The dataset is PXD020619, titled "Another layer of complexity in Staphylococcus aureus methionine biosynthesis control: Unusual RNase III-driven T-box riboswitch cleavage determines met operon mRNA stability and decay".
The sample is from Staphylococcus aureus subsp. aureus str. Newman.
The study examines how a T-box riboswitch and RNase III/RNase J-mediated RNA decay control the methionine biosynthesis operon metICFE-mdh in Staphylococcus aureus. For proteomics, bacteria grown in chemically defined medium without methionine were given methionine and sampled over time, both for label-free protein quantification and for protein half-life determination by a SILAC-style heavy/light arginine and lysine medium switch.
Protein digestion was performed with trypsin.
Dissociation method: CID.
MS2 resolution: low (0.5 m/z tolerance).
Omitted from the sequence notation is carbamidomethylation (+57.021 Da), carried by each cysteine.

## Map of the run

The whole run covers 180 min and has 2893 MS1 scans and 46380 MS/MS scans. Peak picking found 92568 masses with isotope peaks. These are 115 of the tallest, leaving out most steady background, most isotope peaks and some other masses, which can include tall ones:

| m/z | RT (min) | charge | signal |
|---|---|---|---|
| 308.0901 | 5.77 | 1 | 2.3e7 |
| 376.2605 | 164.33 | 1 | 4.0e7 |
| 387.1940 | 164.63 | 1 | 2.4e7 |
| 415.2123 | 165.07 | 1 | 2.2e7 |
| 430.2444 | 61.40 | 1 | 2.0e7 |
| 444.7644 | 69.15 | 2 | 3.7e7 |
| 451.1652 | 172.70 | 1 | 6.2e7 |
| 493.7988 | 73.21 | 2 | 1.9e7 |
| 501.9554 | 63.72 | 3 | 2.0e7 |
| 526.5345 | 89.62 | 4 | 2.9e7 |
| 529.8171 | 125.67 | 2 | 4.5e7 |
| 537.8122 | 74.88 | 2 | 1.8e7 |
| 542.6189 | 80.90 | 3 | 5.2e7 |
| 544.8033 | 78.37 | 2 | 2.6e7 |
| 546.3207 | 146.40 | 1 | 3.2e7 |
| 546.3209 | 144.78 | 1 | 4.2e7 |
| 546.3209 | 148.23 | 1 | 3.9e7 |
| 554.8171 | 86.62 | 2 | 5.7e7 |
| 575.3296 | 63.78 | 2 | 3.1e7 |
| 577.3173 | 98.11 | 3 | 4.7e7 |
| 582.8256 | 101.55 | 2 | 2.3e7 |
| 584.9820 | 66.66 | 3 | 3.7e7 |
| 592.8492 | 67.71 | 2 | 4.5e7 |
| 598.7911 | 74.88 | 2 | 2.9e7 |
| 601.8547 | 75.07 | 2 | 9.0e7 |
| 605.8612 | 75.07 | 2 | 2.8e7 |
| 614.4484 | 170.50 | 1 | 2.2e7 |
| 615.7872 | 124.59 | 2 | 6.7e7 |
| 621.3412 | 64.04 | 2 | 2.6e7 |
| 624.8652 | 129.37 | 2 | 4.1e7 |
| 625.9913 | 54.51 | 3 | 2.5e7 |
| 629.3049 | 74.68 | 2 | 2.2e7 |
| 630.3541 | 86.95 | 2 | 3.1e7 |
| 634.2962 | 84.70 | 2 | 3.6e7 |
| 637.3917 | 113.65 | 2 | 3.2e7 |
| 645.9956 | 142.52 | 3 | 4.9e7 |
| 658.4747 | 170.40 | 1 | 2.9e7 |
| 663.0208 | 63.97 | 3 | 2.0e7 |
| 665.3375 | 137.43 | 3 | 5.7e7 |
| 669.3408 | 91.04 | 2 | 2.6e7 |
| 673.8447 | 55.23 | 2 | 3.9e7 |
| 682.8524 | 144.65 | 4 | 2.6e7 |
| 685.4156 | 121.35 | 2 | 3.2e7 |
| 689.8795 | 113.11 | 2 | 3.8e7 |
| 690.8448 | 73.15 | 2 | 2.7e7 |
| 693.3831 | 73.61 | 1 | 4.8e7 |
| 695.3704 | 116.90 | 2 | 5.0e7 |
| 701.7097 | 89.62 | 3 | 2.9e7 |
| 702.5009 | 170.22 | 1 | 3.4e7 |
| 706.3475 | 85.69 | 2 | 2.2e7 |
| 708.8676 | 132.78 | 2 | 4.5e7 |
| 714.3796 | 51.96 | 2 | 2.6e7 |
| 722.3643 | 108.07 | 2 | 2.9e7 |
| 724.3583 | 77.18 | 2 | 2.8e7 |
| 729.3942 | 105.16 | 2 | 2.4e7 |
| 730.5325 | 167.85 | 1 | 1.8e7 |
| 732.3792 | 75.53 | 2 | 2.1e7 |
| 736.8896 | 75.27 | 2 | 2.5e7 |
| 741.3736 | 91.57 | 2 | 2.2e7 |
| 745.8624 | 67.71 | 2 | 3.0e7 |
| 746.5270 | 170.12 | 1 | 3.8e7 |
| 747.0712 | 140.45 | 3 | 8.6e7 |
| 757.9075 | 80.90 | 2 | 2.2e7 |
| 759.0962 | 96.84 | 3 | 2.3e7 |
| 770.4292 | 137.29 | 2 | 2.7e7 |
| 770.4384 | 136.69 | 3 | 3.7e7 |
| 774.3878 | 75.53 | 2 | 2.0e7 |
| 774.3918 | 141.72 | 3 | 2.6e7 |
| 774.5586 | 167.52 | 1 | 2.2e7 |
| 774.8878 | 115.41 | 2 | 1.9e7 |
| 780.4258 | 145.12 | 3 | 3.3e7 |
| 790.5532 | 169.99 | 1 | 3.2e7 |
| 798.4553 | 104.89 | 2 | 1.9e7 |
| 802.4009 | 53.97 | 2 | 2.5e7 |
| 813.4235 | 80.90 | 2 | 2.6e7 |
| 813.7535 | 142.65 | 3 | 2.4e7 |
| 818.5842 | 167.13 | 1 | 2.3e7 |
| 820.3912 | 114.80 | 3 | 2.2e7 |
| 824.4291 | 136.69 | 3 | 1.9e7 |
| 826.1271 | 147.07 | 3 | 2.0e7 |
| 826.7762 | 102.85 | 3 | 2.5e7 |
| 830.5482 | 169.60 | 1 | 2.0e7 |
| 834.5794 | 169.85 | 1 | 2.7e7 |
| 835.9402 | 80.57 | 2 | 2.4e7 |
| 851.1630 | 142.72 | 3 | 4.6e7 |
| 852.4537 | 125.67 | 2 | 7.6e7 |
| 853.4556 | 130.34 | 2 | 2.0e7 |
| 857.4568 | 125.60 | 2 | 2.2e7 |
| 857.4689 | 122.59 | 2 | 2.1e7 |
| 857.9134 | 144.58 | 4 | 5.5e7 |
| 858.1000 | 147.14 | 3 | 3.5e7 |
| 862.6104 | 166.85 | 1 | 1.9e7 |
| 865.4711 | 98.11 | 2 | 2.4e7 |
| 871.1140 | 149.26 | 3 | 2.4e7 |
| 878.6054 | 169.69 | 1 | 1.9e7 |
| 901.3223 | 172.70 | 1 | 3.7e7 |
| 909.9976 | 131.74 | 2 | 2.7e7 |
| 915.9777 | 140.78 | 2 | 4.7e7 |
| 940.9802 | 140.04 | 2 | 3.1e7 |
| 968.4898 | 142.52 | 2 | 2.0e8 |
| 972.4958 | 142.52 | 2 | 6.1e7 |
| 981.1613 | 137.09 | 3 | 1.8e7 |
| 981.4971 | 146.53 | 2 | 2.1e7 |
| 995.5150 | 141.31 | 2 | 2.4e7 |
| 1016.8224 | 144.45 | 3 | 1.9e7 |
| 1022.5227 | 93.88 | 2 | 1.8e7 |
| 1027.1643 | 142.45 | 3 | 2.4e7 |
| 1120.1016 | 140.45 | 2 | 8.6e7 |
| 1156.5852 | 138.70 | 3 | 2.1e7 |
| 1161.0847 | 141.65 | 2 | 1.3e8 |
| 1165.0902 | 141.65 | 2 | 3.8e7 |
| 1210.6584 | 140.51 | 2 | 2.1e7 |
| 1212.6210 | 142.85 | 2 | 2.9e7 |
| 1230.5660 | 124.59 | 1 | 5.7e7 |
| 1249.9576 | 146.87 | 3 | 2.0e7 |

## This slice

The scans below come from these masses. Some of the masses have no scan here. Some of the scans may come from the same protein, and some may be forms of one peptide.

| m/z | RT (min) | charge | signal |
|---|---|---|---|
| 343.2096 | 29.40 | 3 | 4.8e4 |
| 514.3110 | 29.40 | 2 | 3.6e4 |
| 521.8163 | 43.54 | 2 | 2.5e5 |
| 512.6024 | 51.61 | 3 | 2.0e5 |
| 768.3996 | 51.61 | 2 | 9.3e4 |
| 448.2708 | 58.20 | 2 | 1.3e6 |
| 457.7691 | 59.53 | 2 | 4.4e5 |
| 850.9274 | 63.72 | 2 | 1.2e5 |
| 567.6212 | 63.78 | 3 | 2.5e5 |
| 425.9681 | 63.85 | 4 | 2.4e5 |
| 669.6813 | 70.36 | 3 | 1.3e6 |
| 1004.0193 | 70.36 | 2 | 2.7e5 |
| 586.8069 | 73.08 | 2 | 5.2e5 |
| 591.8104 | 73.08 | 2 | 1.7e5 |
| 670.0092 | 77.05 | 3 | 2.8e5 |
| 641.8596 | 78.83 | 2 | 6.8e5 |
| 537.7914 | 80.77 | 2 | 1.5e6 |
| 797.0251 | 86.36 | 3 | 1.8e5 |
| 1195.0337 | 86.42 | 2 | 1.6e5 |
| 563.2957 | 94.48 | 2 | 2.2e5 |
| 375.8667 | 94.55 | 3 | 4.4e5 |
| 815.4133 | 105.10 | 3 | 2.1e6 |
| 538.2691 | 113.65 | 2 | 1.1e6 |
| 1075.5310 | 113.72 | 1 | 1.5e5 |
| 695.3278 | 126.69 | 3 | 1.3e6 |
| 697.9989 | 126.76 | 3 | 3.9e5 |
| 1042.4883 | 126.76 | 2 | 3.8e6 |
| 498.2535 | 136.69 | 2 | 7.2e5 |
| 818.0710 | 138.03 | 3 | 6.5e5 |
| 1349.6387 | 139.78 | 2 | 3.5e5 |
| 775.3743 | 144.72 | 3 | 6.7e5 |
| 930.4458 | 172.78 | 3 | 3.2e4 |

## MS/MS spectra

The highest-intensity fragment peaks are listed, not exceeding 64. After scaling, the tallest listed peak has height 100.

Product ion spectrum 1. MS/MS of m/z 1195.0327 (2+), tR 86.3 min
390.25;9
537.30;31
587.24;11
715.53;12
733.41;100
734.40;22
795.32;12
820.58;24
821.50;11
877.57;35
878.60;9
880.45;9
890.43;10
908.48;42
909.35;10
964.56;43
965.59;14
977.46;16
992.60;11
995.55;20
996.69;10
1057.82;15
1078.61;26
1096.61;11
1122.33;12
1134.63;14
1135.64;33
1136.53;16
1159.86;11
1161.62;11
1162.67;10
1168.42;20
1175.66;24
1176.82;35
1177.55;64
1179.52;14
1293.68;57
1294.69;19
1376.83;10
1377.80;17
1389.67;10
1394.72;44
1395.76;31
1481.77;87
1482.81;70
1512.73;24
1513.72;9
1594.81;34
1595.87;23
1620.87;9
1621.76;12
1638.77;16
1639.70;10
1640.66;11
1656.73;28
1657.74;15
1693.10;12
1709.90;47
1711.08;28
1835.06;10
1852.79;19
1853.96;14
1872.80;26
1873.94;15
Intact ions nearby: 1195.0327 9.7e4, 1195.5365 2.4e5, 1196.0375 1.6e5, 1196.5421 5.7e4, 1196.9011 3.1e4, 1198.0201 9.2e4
Peak identities: 390.25 = y3 | 537.30 = y4 | 733.41 = y6 | 820.58 = y7 | 877.57 = y8 | 964.56 = y9 | 1078.61 = y10 | 1135.64 = y11 | 1293.68 = y13 | 1394.72 = y14 | 1481.77 = y15 | 1594.81 = y16 | 1709.90 = y17 | 1872.80 = y18 | 795.32 = b7 | 908.48 = b8 | 995.55 = b9 | 1096.61 = b10 | 1512.73 = b15 | 1656.73 = b17 | 1852.79 = b19 | 715.53 = y6-H2O | 1175.66 = y12-NH3 | 1377.80 = y14-NH3 | 890.43 = b8-H2O | 977.46 = b9-H2O | 1179.52 = b11-H2O | 1638.77 = b17-H2O | 880.45 = a8 | 734.40 = y6+i | 821.50 = y7+i | 878.60 = y8+i | 909.35 = b8+i | 965.59 = y9+i | 996.69 = b9+i | 1136.53 = y11+i | 1294.69 = y13+i | 1395.76 = y14+i | 1482.81 = y15+i | 1513.72 = b15+i | 1595.87 = y16+i | 1657.74 = b17+i | 1711.08 = y17+i | 1853.96 = b19+i | 1873.94 = y18+i
First choice: GEAMQYDLSTTGGNSGSPVFNEK
Est. probability: 0.99
Source protein: Glutamyl endopeptidase (sspA, P0C1U8)

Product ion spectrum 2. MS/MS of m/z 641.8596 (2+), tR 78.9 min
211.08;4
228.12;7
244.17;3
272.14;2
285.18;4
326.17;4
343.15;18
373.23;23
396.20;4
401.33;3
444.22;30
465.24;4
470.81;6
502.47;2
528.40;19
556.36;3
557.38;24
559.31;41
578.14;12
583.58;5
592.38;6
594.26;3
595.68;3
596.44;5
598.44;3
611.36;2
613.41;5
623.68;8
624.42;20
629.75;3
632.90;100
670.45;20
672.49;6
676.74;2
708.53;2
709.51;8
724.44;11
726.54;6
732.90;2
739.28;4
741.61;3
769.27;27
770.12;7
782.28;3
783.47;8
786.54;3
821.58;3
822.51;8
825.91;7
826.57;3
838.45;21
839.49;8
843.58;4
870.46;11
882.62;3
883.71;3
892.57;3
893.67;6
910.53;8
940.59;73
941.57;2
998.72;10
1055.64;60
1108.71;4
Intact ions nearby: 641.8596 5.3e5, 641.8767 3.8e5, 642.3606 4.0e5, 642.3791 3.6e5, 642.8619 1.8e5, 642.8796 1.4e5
Peak identities: 401.33 = y3 | 502.47 = y4 | 559.31 = y5 | 672.49 = y6 | 786.54 = y7 | 843.58 = y8 | 940.59 = y9 | 470.81 = y9(2+) | 1055.64 = y10 | 528.40 = y10(2+) | 592.38 = y11(2+) | 228.12 = b2 | 343.15 = b3 | 611.36 = b6 | 724.44 = b7 | 1108.71 = b11 | 826.57 = y8-NH3 | 211.08 = b2-NH3 | 326.17 = b3-NH3 | 594.26 = b6-NH3 | 632.90 = prec-H2O(2+) | 941.57 = y9+i
First choice: VQDPGNLGTLIR
Est. probability: 0.99
Source protein: SpoU rRNA Methylase family protein (NWMN_1048, A0A0H3KFV4)

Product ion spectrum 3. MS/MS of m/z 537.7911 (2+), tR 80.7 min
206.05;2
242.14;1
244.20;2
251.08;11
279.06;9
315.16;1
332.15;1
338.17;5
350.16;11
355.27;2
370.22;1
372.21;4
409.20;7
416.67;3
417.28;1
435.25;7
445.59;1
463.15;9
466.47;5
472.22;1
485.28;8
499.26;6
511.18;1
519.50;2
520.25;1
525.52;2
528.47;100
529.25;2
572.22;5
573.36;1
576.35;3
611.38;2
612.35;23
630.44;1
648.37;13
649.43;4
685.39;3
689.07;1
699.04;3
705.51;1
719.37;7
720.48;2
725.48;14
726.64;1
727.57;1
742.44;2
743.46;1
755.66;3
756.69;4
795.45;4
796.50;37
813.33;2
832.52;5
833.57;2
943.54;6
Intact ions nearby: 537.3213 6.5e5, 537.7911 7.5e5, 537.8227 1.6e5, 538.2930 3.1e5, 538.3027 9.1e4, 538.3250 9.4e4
Peak identities: 499.26 = y5 | 612.35 = y6 | 725.48 = y7 | 796.50 = y8 | 943.54 = y9 | 279.06 = b2 | 350.16 = b3 | 463.15 = b4 | 576.35 = b5 | 435.25 = a4 | 251.08 = a2 or y3-H2O | 528.47 = prec-H2O(2+) | 726.64 = y7+i
First choice: MFAIIETGGK[Label:13C(6)15N(2)]
Est. probability: 0.99
Source protein: Large ribosomal subunit protein bL21 (rplU, A6QHI9)

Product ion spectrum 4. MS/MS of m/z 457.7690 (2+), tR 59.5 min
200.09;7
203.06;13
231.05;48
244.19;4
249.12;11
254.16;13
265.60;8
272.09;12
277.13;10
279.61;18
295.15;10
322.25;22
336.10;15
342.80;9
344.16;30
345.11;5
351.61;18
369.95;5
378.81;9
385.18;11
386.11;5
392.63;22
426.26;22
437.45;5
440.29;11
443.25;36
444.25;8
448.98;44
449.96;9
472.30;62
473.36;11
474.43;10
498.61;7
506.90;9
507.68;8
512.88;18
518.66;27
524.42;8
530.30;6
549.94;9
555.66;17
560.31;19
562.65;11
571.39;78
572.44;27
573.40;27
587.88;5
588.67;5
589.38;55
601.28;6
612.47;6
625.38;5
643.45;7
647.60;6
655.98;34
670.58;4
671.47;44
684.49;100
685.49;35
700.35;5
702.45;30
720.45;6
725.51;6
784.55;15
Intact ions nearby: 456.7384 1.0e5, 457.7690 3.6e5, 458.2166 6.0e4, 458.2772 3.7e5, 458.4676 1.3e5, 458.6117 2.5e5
Peak identities: 272.09 = y2 | 385.18 = y3 | 472.30 = y4 | 571.39 = y5 | 684.49 = y6 | 342.80 = y6(2+) | 231.05 = b2 | 344.16 = b3 | 443.25 = b4 | 530.30 = b5 | 643.45 = b6 | 254.16 = y2-H2O | 625.38 = b6-H2O | 203.06 = a2 | 448.98 = prec-H2O(2+) | 444.25 = b4+i | 473.36 = y4+i | 572.44 = y5+i | 685.49 = y6+i
First choice: TEIVSIPR
Est. probability: 0.99
Source protein: Cell envelope-related transcriptional attenuator (NWMN_2211, A0A0H3KIE3)

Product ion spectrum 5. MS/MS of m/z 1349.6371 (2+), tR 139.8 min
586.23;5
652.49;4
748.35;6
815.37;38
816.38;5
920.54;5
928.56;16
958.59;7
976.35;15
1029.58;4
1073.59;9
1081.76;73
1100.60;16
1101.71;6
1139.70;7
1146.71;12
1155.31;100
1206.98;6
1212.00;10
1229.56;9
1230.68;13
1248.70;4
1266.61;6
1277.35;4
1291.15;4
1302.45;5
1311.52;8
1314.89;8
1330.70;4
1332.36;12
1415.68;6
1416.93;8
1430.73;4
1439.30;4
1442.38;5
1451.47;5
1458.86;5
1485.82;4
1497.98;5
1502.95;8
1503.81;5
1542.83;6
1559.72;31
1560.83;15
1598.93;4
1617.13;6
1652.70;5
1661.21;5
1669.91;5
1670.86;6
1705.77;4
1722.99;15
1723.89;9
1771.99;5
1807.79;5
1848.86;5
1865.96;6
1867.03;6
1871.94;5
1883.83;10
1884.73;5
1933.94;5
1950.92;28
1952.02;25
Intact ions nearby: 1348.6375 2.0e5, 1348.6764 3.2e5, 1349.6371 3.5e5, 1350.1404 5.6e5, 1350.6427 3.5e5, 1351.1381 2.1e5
Peak identities: 652.49 = y5 | 815.37 = y6 | 928.56 = y7 | 1029.58 = y8 | 1100.60 = y9 | 1229.56 = y10 | 1415.68 = y11 | 1559.72 = y13 | 1722.99 = y14 | 1950.92 = y16 | 1081.76 = y18(2+) | 1155.31 = y19(2+) | 1212.00 = y20(2+) | 748.35 = b6 | 1139.70 = b9 | 1598.93 = b13 | 1669.91 = b14 | 1883.83 = b16 | 1485.82 = y12-NH3 | 1542.83 = y13-NH3 | 1705.77 = y14-NH3 | 1933.94 = y16-NH3 | 958.59 = b8-H2O | 1266.61 = b11-NH3 | 1652.70 = b14-NH3 | 1865.96 = b16-H2O | 976.35 = b8 or y16(2+) | 816.38 = y6+i | 1101.71 = y9+i | 1560.83 = y13+i | 1670.86 = b14+i | 1723.89 = y14+i | 1884.73 = b16+i | 1952.02 = y16+i
First choice: YIIFPNPMYGSWEATIYNNNYK
Est. probability: 0.99
Source protein: 5'-nucleotidase, lipoprotein e(P4) family protein (NWMN_0249, A0A0H3K5Z1)

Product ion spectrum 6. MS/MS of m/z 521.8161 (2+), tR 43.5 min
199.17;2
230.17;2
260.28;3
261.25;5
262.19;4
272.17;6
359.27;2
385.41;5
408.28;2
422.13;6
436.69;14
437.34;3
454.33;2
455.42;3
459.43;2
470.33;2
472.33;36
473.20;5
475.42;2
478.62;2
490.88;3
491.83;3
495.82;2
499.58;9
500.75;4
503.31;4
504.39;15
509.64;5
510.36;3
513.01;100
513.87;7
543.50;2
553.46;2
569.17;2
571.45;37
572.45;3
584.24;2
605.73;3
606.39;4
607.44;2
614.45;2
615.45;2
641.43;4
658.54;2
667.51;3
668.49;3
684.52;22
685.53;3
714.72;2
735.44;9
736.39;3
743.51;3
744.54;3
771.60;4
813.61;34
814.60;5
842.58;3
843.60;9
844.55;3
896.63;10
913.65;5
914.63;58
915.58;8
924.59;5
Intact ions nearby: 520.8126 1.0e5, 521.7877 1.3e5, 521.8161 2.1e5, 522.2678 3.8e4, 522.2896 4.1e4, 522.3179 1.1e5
Compared with scan 4, the neutral mass is about 128.09 Da heavier. The peaks in common include that scan's y2, y3, y4, y5 and y6. Shifted by that mass: that scan's b2 to 359.27 (b3 here), b5 to 658.54 (b6 here), b6 to 771.60 (b7 here).
Peak identities: 272.17 = y2 | 385.41 = y3 | 472.33 = y4 | 571.45 = y5 | 684.52 = y6 | 813.61 = y7 | 914.63 = y8 | 230.17 = b2 | 359.27 = b3 | 658.54 = b6 | 771.60 = b7 | 667.51 = y6-NH3 | 896.63 = y8-H2O | 641.43 = b6-NH3 | 743.51 = a7 | 513.01 = prec-H2O(2+) | 473.20 = y4+i | 572.45 = y5+i | 685.53 = y6+i | 814.60 = y7+i | 915.58 = y8+i
First choice: KTEIVSIPR
Est. probability: 0.99
Source protein: Cell envelope-related transcriptional attenuator (NWMN_2211, A0A0H3KIE3)

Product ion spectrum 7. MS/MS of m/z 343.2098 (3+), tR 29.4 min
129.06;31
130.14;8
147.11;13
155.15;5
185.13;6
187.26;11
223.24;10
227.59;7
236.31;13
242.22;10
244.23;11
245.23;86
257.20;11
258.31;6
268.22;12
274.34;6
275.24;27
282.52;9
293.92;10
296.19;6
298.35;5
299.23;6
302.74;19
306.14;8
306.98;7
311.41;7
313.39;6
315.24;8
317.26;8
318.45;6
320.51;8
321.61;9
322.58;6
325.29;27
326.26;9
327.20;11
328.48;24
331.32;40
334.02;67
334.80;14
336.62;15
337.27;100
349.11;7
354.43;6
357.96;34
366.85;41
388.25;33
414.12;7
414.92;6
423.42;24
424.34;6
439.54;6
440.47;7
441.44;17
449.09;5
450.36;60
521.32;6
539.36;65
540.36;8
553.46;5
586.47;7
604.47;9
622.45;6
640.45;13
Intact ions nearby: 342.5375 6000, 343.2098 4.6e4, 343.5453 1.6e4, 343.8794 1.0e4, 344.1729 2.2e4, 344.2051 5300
Peak identities: 147.11 = y1 | 275.24 = y2 | 388.25 = y3 | 245.23 = y4(2+) | 604.47 = y5 | 302.74 = y5(2+) | 366.85 = y6(2+) | 423.42 = y7(2+) | 296.19 = b3 | 539.36 = b5 | 640.45 = b6 | 441.44 = b8(2+) | 129.06 = y1-H2O | 257.20 = y2-H2O | 236.31 = y4-H2O(2+) | 521.32 = b5-H2O | 155.15 = a2 | 268.22 = a3 | 337.27 = prec-H2O(3+) | 540.36 = b5+i
First choice: [Gln->pyro-Glu]-QAIKDTIKK
Est. probability: 0.99
Source protein: Cell division protein FtsA (ftsA, P63764)

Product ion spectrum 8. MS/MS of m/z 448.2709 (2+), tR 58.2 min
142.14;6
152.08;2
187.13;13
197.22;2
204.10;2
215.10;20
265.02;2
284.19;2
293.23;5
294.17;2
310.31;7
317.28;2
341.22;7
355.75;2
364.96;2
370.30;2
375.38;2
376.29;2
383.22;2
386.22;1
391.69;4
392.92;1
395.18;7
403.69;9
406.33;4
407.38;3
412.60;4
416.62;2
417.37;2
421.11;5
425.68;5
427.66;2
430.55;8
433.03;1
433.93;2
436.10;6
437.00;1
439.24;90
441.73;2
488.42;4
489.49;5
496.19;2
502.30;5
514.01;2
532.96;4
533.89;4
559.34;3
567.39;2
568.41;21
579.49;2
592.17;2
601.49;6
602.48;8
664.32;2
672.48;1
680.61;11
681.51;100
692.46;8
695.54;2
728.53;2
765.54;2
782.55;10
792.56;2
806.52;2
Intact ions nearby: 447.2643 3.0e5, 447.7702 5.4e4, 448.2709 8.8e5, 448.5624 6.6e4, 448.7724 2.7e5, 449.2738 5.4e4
Peak identities: 568.41 = y5 | 681.51 = y6 | 782.55 = y7 | 215.10 = b2 | 692.46 = b6 | 310.31 = b3-H2O | 187.13 = a2 or y2-NH3 | 439.24 = prec-H2O(2+)
First choice: LTIDK[Label:13C(6)15N(2)]INA
Est. probability: 0.99
Source protein: Large ribosomal subunit protein bL21 (rplU, A6QHI9)

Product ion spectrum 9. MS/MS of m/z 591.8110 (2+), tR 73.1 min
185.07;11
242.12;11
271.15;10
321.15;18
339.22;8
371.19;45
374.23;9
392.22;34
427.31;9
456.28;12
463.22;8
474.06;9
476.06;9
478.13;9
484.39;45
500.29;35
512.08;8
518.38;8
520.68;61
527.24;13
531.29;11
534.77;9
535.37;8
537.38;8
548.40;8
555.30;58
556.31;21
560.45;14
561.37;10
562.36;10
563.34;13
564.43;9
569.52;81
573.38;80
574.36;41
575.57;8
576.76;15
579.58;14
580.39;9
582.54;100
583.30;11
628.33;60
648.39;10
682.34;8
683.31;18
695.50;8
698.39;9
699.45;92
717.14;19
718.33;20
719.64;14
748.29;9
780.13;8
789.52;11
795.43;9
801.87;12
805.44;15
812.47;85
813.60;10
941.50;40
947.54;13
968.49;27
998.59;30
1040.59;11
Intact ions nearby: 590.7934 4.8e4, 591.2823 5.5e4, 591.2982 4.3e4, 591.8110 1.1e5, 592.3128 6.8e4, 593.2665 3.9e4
Peak identities: 185.07 = y1 | 500.29 = y3 | 628.33 = y4 | 699.45 = y5 | 812.47 = y6 | 941.50 = y7 | 1040.59 = y8 | 520.68 = y8(2+) | 242.12 = b3 | 484.39 = b5 | 555.30 = b6 | 683.31 = b7 | 998.59 = b9 | 682.34 = y5-NH3 | 512.08 = y8-H2O(2+) | 537.38 = b6-H2O | 456.28 = a5 | 371.19 = y2 or b4 | 795.43 = b8-NH3 or y6-NH3 | 582.54 = prec-H2O(2+) | 556.31 = b6+i | 813.60 = y6+i
First choice: AAVELAQEWR[Label:13C(6)15N(4)]
Est. probability: 0.99
Source protein: ATP-dependent protease subunit HslV (hslV, A6QGF3)

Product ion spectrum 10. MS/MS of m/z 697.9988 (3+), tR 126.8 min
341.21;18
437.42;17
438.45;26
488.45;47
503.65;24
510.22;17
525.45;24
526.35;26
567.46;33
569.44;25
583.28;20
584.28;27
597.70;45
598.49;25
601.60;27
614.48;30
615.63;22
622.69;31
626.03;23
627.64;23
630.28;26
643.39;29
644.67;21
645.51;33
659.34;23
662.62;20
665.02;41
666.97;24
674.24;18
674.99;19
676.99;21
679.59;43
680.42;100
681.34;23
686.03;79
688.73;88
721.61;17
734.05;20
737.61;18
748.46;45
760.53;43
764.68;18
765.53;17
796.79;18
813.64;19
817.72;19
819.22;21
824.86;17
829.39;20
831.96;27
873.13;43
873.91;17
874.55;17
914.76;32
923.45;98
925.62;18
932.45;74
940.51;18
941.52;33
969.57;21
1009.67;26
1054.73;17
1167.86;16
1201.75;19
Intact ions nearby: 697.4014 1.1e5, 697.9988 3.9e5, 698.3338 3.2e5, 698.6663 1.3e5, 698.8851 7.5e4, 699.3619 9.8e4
Peak identities: -
First choice: none found

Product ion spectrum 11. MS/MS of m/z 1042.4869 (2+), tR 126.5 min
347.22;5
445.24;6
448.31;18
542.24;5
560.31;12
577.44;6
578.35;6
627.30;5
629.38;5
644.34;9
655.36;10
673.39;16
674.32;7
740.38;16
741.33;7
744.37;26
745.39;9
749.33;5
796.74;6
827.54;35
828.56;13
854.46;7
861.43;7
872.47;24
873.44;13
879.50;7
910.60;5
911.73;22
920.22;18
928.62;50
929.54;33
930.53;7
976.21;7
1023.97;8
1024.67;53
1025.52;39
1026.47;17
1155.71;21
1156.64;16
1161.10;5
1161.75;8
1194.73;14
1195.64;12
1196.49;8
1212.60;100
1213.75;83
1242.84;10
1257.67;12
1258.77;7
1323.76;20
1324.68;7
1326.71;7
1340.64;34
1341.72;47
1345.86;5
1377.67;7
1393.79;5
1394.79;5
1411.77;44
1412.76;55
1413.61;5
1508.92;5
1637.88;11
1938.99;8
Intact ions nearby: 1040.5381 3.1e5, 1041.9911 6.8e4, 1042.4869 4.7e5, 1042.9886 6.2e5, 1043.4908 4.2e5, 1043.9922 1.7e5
Peak identities: 347.22 = y3 | 448.31 = y4 | 577.44 = y5 | 740.38 = y6 | 827.54 = y7 | 1155.71 = y10 | 1212.60 = y11 | 1340.64 = y12 | 1411.77 = y13 | 445.24 = b4 | 560.31 = b5 | 673.39 = b6 | 744.37 = b7 | 872.47 = b8 | 1156.64 = b11 | 1257.67 = b12 | 910.60 = y8-H2O | 1194.73 = y11-H2O | 1323.76 = y12-NH3 | 1393.79 = y13-H2O | 976.21 = y18-H2O(2+) | 542.24 = b5-H2O | 655.36 = b6-H2O | 854.46 = b8-H2O | 1326.71 = b13-H2O | 928.62 = y8 or y17(2+) | 674.32 = b6+i | 741.33 = y6+i | 745.39 = b7+i | 828.56 = y7+i | 873.44 = b8+i | 1213.75 = y11+i | 1258.77 = b12+i | 1324.68 = y12-NH3+i
First choice: DITDDIAQGLNTSYETAEK
Est. probability: 0.98
Source protein: Cell division protein FtsA (ftsA, P63764)

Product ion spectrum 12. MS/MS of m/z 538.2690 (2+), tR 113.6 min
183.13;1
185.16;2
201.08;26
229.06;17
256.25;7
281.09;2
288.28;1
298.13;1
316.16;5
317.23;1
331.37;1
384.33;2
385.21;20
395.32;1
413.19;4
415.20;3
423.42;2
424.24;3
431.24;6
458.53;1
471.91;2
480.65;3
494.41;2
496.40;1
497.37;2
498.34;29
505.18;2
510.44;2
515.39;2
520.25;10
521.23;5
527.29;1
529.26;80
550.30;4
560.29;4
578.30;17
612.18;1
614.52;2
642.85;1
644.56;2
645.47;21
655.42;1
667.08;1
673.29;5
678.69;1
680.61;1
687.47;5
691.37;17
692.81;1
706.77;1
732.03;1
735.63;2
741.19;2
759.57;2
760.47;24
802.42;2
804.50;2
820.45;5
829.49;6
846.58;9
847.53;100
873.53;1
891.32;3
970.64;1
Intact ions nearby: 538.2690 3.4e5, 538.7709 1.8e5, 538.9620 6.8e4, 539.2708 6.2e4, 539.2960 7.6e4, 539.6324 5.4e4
Peak identities: 185.16 = y1 | 256.25 = y2 | 385.21 = y3 | 498.34 = y4 | 645.47 = y5 | 760.47 = y6 | 847.53 = y7 | 424.24 = y7(2+) | 229.06 = b2 | 316.16 = b3 | 431.24 = b4 | 578.30 = b5 | 691.37 = b6 | 820.45 = b7 | 891.32 = b8 | 829.49 = y7-H2O | 413.19 = b4-H2O | 560.29 = b5-H2O | 673.29 = b6-H2O | 802.42 = b7-H2O | 201.08 = a2 | 550.30 = a5 | 529.26 = prec-H2O(2+)
First choice: DLSDFIEAR[Label:13C(6)15N(4)]
Est. probability: 0.99
Source protein: Cell division protein FtsA (ftsA, P63764)

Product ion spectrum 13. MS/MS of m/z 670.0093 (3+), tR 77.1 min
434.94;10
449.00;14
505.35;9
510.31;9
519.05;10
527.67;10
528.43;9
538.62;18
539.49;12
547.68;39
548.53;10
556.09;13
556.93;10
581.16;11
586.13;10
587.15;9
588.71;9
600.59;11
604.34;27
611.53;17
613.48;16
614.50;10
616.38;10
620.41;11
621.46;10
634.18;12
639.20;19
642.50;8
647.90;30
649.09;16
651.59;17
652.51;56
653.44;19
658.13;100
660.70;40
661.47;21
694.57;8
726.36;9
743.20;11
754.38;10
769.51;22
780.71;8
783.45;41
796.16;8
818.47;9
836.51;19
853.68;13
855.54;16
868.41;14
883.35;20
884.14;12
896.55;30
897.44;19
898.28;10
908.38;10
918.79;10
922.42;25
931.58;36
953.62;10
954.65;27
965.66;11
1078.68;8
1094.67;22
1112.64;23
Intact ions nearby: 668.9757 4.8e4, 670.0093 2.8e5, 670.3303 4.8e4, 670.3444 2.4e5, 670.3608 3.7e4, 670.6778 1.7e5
Peak identities: 505.35 = y5 | 769.51 = y7 | 954.65 = y9 | 1112.64 = y11 | 613.48 = y12(2+) | 783.45 = b7 | 896.55 = b8 | 449.00 = b8(2+) | 953.62 = b9 | 620.41 = b12(2+) | 897.44 = b8+i
First choice: FHN[Deamidated]GINVIGTGQTYTSGIK
Est. probability: 0.70
Other contenders: FHNGIN[Deamidated]VIGTGQTYTSGIK (confidence 0.10)
Source protein: Cell division protein FtsA (ftsA, P63764), if the peptide is right

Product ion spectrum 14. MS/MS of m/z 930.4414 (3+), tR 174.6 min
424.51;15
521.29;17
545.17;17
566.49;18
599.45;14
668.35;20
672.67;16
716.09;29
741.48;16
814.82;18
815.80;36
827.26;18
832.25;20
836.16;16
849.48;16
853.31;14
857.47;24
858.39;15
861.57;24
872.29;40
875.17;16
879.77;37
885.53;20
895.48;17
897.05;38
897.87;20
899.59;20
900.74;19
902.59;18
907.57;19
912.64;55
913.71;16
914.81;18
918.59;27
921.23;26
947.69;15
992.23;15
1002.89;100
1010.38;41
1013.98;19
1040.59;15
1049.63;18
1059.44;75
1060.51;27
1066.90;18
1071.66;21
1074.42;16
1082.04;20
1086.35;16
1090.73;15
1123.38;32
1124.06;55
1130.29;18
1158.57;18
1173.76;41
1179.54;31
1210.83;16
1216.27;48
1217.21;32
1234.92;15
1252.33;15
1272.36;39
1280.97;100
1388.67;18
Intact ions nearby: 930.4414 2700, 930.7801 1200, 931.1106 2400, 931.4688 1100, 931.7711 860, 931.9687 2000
Peak identities: 1059.44 = y9 | 1388.67 = y12 | 815.80 = y14(2+) | 879.77 = y15(2+) | 1002.89 = y17(2+) | 1124.06 = y19(2+) | 1280.97 = y22(2+) | 1066.90 = b19(2+) | 1060.51 = y9+i
First choice: VEEGQEIFVEKLDVN[Deamidated]EGDTFTFDK
Est. probability: 0.45
Source protein: Large ribosomal subunit protein bL21 (rplU, A6QHI9), if the peptide is right

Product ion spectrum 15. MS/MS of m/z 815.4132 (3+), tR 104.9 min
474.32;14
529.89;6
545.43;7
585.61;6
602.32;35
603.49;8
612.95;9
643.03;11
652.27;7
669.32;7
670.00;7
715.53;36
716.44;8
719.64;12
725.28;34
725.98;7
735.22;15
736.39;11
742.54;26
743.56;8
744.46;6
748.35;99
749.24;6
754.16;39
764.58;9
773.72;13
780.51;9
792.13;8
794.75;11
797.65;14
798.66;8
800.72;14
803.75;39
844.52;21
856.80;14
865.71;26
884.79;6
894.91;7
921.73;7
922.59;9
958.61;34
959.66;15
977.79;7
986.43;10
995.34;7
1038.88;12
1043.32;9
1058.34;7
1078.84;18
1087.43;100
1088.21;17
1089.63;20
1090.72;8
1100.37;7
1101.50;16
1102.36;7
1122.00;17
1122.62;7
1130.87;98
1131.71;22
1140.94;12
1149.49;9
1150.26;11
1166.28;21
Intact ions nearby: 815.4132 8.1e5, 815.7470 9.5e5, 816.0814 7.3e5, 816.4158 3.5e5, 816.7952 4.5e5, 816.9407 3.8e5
Peak identities: 474.32 = y4 | 602.32 = y5 | 715.53 = y6 | 844.52 = y7 | 958.61 = y8 | 1089.63 = y9 | 545.43 = y9(2+) | 995.34 = y17(2+) | 1038.88 = y18(2+) | 1087.43 = y19(2+) | 725.28 = y19(3+) | 1130.87 = y20(2+) | 754.16 = y20(3+) | 1166.28 = y21(2+) | 865.71 = b16(2+) | 1043.32 = b19(2+) | 1149.49 = b21(2+) | 612.95 = b12-H2O(2+) | 792.13 = b15-H2O(2+) | 603.49 = y5+i | 716.44 = y6+i | 959.66 = y8+i | 1090.72 = y9+i
First choice: IASPSSITHFNSLMNEIQNNVK
Est. probability: 0.99
Source protein: Cell envelope-related transcriptional attenuator (NWMN_2211, A0A0H3KIE3)

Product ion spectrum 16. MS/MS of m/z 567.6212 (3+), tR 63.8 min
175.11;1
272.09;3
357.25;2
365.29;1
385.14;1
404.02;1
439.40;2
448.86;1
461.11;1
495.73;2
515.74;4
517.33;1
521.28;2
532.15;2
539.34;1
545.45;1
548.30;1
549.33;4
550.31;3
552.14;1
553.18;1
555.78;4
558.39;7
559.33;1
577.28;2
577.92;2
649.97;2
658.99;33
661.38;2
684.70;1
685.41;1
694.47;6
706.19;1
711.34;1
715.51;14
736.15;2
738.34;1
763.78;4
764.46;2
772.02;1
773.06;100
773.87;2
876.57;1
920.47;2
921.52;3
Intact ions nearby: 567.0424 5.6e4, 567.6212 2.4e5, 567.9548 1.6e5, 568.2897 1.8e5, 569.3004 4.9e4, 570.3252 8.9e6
Peak identities: 495.73 = y8(2+) | 577.28 = y9(2+) | 658.99 = y10(2+) | 715.51 = y11(2+) | 773.06 = y12(2+) | 515.74 = y12(3+) | 272.09 = b3 | 763.78 = y12-H2O(2+)
First choice: GVDIYYISDRDKEK
Est. probability: 0.99
Source protein: 5'-nucleotidase, lipoprotein e(P4) family protein (NWMN_0249, A0A0H3K5Z1)

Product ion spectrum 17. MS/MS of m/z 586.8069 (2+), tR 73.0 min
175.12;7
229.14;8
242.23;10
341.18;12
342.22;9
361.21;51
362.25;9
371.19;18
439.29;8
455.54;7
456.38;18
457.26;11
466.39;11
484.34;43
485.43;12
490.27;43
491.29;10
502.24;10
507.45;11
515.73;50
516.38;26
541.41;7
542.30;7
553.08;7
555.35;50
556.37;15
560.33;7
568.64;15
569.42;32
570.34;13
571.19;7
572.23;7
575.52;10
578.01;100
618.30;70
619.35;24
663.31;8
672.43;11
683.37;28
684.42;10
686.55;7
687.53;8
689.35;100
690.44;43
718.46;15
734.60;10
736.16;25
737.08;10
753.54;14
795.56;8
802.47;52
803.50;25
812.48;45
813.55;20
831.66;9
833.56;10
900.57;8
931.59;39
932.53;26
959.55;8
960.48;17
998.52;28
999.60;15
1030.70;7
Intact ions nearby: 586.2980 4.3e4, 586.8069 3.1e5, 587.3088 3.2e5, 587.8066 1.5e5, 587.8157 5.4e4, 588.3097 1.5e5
Relative to scan 9, the neutral mass is about 10.01 Da lighter. The peaks in common include that scan's b3, b5, b6, b7 and b9. Shifted by that mass: scan 9's y1 to 175.12, y3 to 490.27, y4 to 618.30, y5 to 689.35, y6 to 802.47.
Peak identities: 175.12 = y1 | 361.21 = y2 | 490.27 = y3 | 618.30 = y4 | 689.35 = y5 | 802.47 = y6 | 931.59 = y7 | 1030.70 = y8 | 515.73 = y8(2+) | 242.23 = b3 | 371.19 = b4 | 484.34 = b5 | 555.35 = b6 | 683.37 = b7 | 812.48 = b8 | 998.52 = b9 | 466.39 = y7(2+) or b5-H2O | 578.01 = prec-H2O(2+) | 362.25 = y2+i | 485.43 = b5+i | 491.29 = y3+i | 556.37 = b6+i | 619.35 = y4+i | 684.42 = b7+i | 690.44 = y5+i | 803.50 = y6+i | 813.55 = b8+i | 932.53 = y7+i | 999.60 = b9+i
First choice: AAVELAQEWR
Est. probability: 0.99
Source protein: ATP-dependent protease subunit HslV (hslV, A6QGF3)

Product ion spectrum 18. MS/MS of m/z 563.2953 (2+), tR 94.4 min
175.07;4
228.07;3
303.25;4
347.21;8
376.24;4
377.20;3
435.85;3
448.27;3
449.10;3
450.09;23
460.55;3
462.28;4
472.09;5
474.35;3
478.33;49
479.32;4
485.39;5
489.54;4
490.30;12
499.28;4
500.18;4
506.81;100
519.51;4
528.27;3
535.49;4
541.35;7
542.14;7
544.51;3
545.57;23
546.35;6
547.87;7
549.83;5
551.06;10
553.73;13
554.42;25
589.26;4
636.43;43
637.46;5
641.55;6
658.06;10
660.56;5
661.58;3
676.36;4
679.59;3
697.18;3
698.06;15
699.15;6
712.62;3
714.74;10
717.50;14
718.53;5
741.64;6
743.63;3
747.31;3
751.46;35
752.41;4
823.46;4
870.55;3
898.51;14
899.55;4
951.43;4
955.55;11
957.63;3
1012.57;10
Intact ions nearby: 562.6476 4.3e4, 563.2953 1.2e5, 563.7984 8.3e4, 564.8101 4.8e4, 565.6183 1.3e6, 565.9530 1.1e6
Peak identities: 303.25 = y2 | 636.43 = y4 | 751.46 = y5 | 376.24 = y5(2+) | 898.51 = y6 | 450.09 = y6(2+) | 955.55 = y7 | 478.33 = y7(2+) | 1012.57 = y8 | 506.81 = y8(2+) | 490.30 = b5 | 676.36 = b6 | 823.46 = b7 | 951.43 = b8 | 462.28 = a5 | 554.42 = prec-H2O(2+) | 637.46 = y4+i | 752.41 = y5+i | 899.55 = y6+i
First choice: LGGFDWFKR
Est. probability: 0.99
Source protein: Cell division protein FtsA (ftsA, P63764)

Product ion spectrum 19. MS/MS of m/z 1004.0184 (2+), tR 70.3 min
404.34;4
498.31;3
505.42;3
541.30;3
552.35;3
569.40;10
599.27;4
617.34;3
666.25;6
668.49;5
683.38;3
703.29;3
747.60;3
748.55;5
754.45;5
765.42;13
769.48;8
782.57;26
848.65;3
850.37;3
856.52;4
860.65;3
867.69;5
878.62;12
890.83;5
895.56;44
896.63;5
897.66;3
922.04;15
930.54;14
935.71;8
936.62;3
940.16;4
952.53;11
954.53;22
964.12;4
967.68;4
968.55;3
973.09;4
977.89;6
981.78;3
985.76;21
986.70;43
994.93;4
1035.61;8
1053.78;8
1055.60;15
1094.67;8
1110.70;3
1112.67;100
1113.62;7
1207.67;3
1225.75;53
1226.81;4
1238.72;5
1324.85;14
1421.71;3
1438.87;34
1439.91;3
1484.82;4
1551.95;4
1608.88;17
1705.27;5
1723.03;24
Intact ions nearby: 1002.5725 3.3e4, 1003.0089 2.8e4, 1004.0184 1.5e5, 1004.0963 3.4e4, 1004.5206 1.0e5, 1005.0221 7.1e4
Peak identities: 404.34 = y4 | 505.42 = y5 | 668.49 = y6 | 769.48 = y7 | 954.53 = y9 | 1055.60 = y10 | 1112.67 = y11 | 1225.75 = y12 | 1324.85 = y13 | 1438.87 = y14 | 1551.95 = y15 | 1608.88 = y16 | 1723.03 = y17 | 930.54 = y18(2+) | 569.40 = b5 | 683.38 = b6 | 782.57 = b7 | 895.56 = b8 | 952.53 = b9 | 1053.78 = b10 | 1110.70 = b11 | 1238.72 = b12 | 1094.67 = y11-H2O | 1207.67 = y12-H2O | 552.35 = b5-NH3 | 765.42 = b7-NH3 | 878.62 = b8-NH3 | 935.71 = b9-NH3 | 1035.61 = b10-H2O | 1484.82 = b14-H2O | 541.30 = a5 | 754.45 = a7 | 867.69 = a8 | 896.63 = b8+i | 1113.62 = y11+i | 1226.81 = y12+i | 1439.91 = y14+i
First choice: FHNGINVIGTGQTYTSGIK
Est. probability: 0.99
Source protein: Cell division protein FtsA (ftsA, P63764)

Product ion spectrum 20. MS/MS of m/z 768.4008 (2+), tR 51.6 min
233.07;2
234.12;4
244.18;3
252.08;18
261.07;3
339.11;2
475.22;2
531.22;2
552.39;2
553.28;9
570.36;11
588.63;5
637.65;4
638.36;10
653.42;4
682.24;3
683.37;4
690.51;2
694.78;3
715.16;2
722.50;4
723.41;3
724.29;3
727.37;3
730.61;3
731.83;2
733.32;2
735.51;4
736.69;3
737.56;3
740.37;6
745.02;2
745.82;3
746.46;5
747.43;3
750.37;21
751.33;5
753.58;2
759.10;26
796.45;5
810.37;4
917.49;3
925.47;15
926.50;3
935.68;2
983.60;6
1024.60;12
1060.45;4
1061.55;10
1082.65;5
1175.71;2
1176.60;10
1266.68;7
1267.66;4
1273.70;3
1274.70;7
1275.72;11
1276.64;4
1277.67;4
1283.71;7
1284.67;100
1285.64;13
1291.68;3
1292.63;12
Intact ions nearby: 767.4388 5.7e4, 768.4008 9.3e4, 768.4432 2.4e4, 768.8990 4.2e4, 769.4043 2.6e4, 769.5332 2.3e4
Peak identities: 252.08 = y2 | 553.28 = y5 | 796.45 = y7 | 925.47 = y8 | 1061.55 = y9 | 1176.60 = y10 | 1275.72 = y11 | 638.36 = y11(2+) | 261.07 = b2 | 475.22 = b4 | 740.37 = b6 | 983.60 = b8 | 1082.65 = b9 | 1284.67 = b11 | 234.12 = y2-H2O | 722.50 = b6-H2O | 1266.68 = b11-H2O | 759.10 = prec-H2O(2+) | 926.50 = y8+i | 1276.64 = y11+i | 1285.64 = b11+i
First choice: FIVDK[Label:13C(6)15N(2)]ENEVSDPK[Label:13C(6)15N(2)]
Est. probability: 0.99
Source protein: Cell division protein FtsA (ftsA, P63764)

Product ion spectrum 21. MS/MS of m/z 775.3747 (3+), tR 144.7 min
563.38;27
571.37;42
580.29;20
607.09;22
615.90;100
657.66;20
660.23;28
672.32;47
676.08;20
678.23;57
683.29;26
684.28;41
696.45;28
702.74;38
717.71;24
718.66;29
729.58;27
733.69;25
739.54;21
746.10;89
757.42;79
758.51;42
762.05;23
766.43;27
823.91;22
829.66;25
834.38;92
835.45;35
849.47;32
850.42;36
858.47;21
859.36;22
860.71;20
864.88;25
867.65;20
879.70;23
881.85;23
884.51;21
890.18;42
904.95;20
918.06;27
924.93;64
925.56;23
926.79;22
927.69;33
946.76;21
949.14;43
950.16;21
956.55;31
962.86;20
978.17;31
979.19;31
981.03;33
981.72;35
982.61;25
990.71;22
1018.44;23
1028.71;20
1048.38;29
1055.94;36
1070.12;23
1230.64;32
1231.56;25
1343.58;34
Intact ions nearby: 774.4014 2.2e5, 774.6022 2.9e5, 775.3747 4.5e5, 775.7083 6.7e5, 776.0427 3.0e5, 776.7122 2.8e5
Peak identities: 563.38 = y5 | 678.23 = y6 | 834.38 = y8 | 580.29 = b11(2+) | 1230.64 = b12 | 615.90 = b12(2+) | 1343.58 = b13 | 672.32 = b13(2+) | 746.10 = b14(2+) | 823.91 = b16(2+) | 924.93 = b18(2+) | 660.23 = y6-H2O | 683.29 = b7-H2O | 571.37 = b11-H2O(2+) | 1018.44 = b20(2+) or a10 | 835.45 = y8+i | 1231.56 = b12+i
First choice: VSLNDGDPFTIALFGVDSDADR
Est. probability: 0.60
Source protein: Cell envelope-related transcriptional attenuator (NWMN_2211, A0A0H3KIE3), if the peptide is right

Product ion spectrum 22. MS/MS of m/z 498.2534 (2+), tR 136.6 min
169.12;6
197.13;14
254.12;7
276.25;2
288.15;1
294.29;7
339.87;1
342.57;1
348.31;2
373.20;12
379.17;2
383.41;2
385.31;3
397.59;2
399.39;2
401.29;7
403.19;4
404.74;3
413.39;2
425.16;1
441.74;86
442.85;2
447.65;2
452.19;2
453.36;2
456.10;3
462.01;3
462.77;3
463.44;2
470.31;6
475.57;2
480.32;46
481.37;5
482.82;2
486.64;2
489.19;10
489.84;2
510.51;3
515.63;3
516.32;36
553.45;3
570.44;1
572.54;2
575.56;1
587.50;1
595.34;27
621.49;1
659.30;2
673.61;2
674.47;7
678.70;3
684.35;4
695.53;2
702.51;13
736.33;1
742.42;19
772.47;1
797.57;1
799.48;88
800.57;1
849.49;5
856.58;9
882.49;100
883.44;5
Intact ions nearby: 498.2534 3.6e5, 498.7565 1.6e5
Peak identities: 294.29 = y2 | 480.32 = y3 | 595.34 = y4 | 742.42 = y5 | 799.48 = y6 | 856.58 = y7 | 197.13 = b2 | 254.12 = b3 | 401.29 = b4 | 516.32 = b5 | 702.51 = b6 | 849.49 = b7 | 684.35 = b6-H2O | 169.12 = a2 | 373.20 = a4 | 674.47 = a6 | 489.19 = prec-H2O(2+) | 481.37 = y3+i | 800.57 = y6+i
First choice: [Delta:H(2)C(2)]-LGGFDWFK
Est. probability: 0.75
Source protein: Cell division protein FtsA (ftsA, P63764), if the peptide is right

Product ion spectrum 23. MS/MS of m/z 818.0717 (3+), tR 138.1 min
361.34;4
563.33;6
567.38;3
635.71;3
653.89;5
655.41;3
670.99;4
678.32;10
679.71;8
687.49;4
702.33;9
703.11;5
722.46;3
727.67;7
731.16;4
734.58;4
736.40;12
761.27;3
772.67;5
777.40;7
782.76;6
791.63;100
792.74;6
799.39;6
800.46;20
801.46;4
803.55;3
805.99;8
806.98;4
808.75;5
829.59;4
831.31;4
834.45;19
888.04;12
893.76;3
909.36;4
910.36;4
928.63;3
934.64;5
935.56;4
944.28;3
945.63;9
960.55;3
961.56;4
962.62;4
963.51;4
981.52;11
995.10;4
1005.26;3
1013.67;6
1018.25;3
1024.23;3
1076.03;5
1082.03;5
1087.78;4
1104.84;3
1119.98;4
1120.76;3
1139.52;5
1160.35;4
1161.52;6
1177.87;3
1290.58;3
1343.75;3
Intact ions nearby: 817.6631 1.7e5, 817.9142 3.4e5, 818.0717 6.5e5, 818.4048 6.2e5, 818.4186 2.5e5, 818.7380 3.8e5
Peak identities: 361.34 = y3 | 563.33 = y5 | 678.32 = y6 | 777.40 = y7 | 834.45 = y8 | 981.52 = y9 | 736.40 = b14(2+) | 888.04 = b17(2+) | 945.63 = b18(2+) | 963.51 = y9-H2O
First choice: KVSLNDGDPFTIALFGVDSDADR
Est. probability: 0.90
Source protein: Cell envelope-related transcriptional attenuator (NWMN_2211, A0A0H3KIE3)

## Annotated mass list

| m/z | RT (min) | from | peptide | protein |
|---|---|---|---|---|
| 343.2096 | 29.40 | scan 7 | [Gln->pyro-Glu]-QAIKDTIKK | ftsA |
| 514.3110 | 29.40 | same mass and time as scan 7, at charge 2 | [Gln->pyro-Glu]-QAIKDTIKK | ftsA |
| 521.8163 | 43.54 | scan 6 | KTEIVSIPR | Cell envelope-related transcriptional attenuator (A0A0H3KIE3) |
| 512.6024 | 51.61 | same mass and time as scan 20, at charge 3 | FIVDK[Label:13C(6)15N(2)]ENEVSDPK[Label:13C(6)15N(2)] | ftsA |
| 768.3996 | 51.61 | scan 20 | FIVDK[Label:13C(6)15N(2)]ENEVSDPK[Label:13C(6)15N(2)] | ftsA |
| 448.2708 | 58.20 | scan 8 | LTIDK[Label:13C(6)15N(2)]INA | rplU |
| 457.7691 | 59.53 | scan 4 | TEIVSIPR | Cell envelope-related transcriptional attenuator (A0A0H3KIE3) |
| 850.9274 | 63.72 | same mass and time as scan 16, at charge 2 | GVDIYYISDRDKEK | 5'-nucleotidase, lipoprotein e(P4) family protein (A0A0H3K5Z1) |
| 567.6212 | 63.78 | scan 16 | GVDIYYISDRDKEK | 5'-nucleotidase, lipoprotein e(P4) family protein (A0A0H3K5Z1) |
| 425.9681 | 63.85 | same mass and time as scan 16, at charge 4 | GVDIYYISDRDKEK | 5'-nucleotidase, lipoprotein e(P4) family protein (A0A0H3K5Z1) |
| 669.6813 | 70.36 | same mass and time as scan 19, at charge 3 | FHNGINVIGTGQTYTSGIK | ftsA |
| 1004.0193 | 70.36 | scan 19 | FHNGINVIGTGQTYTSGIK | ftsA |
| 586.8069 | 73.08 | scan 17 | AAVELAQEWR | hslV |
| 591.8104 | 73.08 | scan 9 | AAVELAQEWR[Label:13C(6)15N(4)] | hslV |
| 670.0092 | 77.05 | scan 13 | FHN[Deamidated]GINVIGTGQTYTSGIK (uncertain) | ftsA, if the peptide is right |
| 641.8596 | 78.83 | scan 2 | VQDPGNLGTLIR | SpoU rRNA Methylase family protein (A0A0H3KFV4) |
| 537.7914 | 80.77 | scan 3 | MFAIIETGGK[Label:13C(6)15N(2)] | rplU |
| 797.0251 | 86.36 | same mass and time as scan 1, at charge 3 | GEAMQYDLSTTGGNSGSPVFNEK | sspA |
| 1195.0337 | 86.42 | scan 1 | GEAMQYDLSTTGGNSGSPVFNEK | sspA |
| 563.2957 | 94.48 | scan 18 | LGGFDWFKR | ftsA |
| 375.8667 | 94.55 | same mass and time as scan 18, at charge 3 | LGGFDWFKR | ftsA |
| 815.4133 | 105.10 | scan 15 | IASPSSITHFNSLMNEIQNNVK | Cell envelope-related transcriptional attenuator (A0A0H3KIE3) |
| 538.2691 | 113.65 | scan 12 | DLSDFIEAR[Label:13C(6)15N(4)] | ftsA |
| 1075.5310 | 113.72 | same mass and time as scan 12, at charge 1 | DLSDFIEAR[Label:13C(6)15N(4)] | ftsA |
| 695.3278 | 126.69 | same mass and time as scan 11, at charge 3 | DITDDIAQGLNTSYETAEK | ftsA |
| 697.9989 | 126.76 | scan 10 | unlabelled | - |
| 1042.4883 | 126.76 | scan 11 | DITDDIAQGLNTSYETAEK | ftsA |
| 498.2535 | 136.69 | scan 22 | [Delta:H(2)C(2)]-LGGFDWFK (uncertain) | ftsA, if the peptide is right |
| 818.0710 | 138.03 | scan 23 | KVSLNDGDPFTIALFGVDSDADR | Cell envelope-related transcriptional attenuator (A0A0H3KIE3) |
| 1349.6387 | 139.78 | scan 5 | YIIFPNPMYGSWEATIYNNNYK | 5'-nucleotidase, lipoprotein e(P4) family protein (A0A0H3K5Z1) |
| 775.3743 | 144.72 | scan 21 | VSLNDGDPFTIALFGVDSDADR (uncertain) | Cell envelope-related transcriptional attenuator (A0A0H3KIE3), if the peptide is right |
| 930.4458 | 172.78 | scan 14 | VEEGQEIFVEKLDVN[Deamidated]EGDTFTFDK (only a guess) | rplU, if the peptide is right |

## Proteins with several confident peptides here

- Scans 3 and 8: 2 peptides of Large ribosomal subunit protein bL21 (rplU, A6QHI9). These scans cover residues 1-10 and 95-102 of its 102 residues. Scan 14 may belong here too.
- Scans 4, 6, 15 and 23: 4 peptides of Cell envelope-related transcriptional attenuator (NWMN_2211, A0A0H3KIE3). These scans cover residues 60-82, 105-113 and 234-255 of its 315 residues. Scan 21 may belong here too.
- Scans 5 and 16: 2 peptides of 5'-nucleotidase, lipoprotein e(P4) family protein (NWMN_0249, A0A0H3K5Z1). These scans cover residues 155-168 and 250-271 of its 296 residues.
- Scans 7, 11, 12, 18, 19 and 20: 6 peptides of Cell division protein FtsA (ftsA, P63764). These scans cover residues 24-42, 54-62, 131-143, 234-252, 288-296 and 405-413 of its 470 residues. Scans 13 and 22 may belong here too.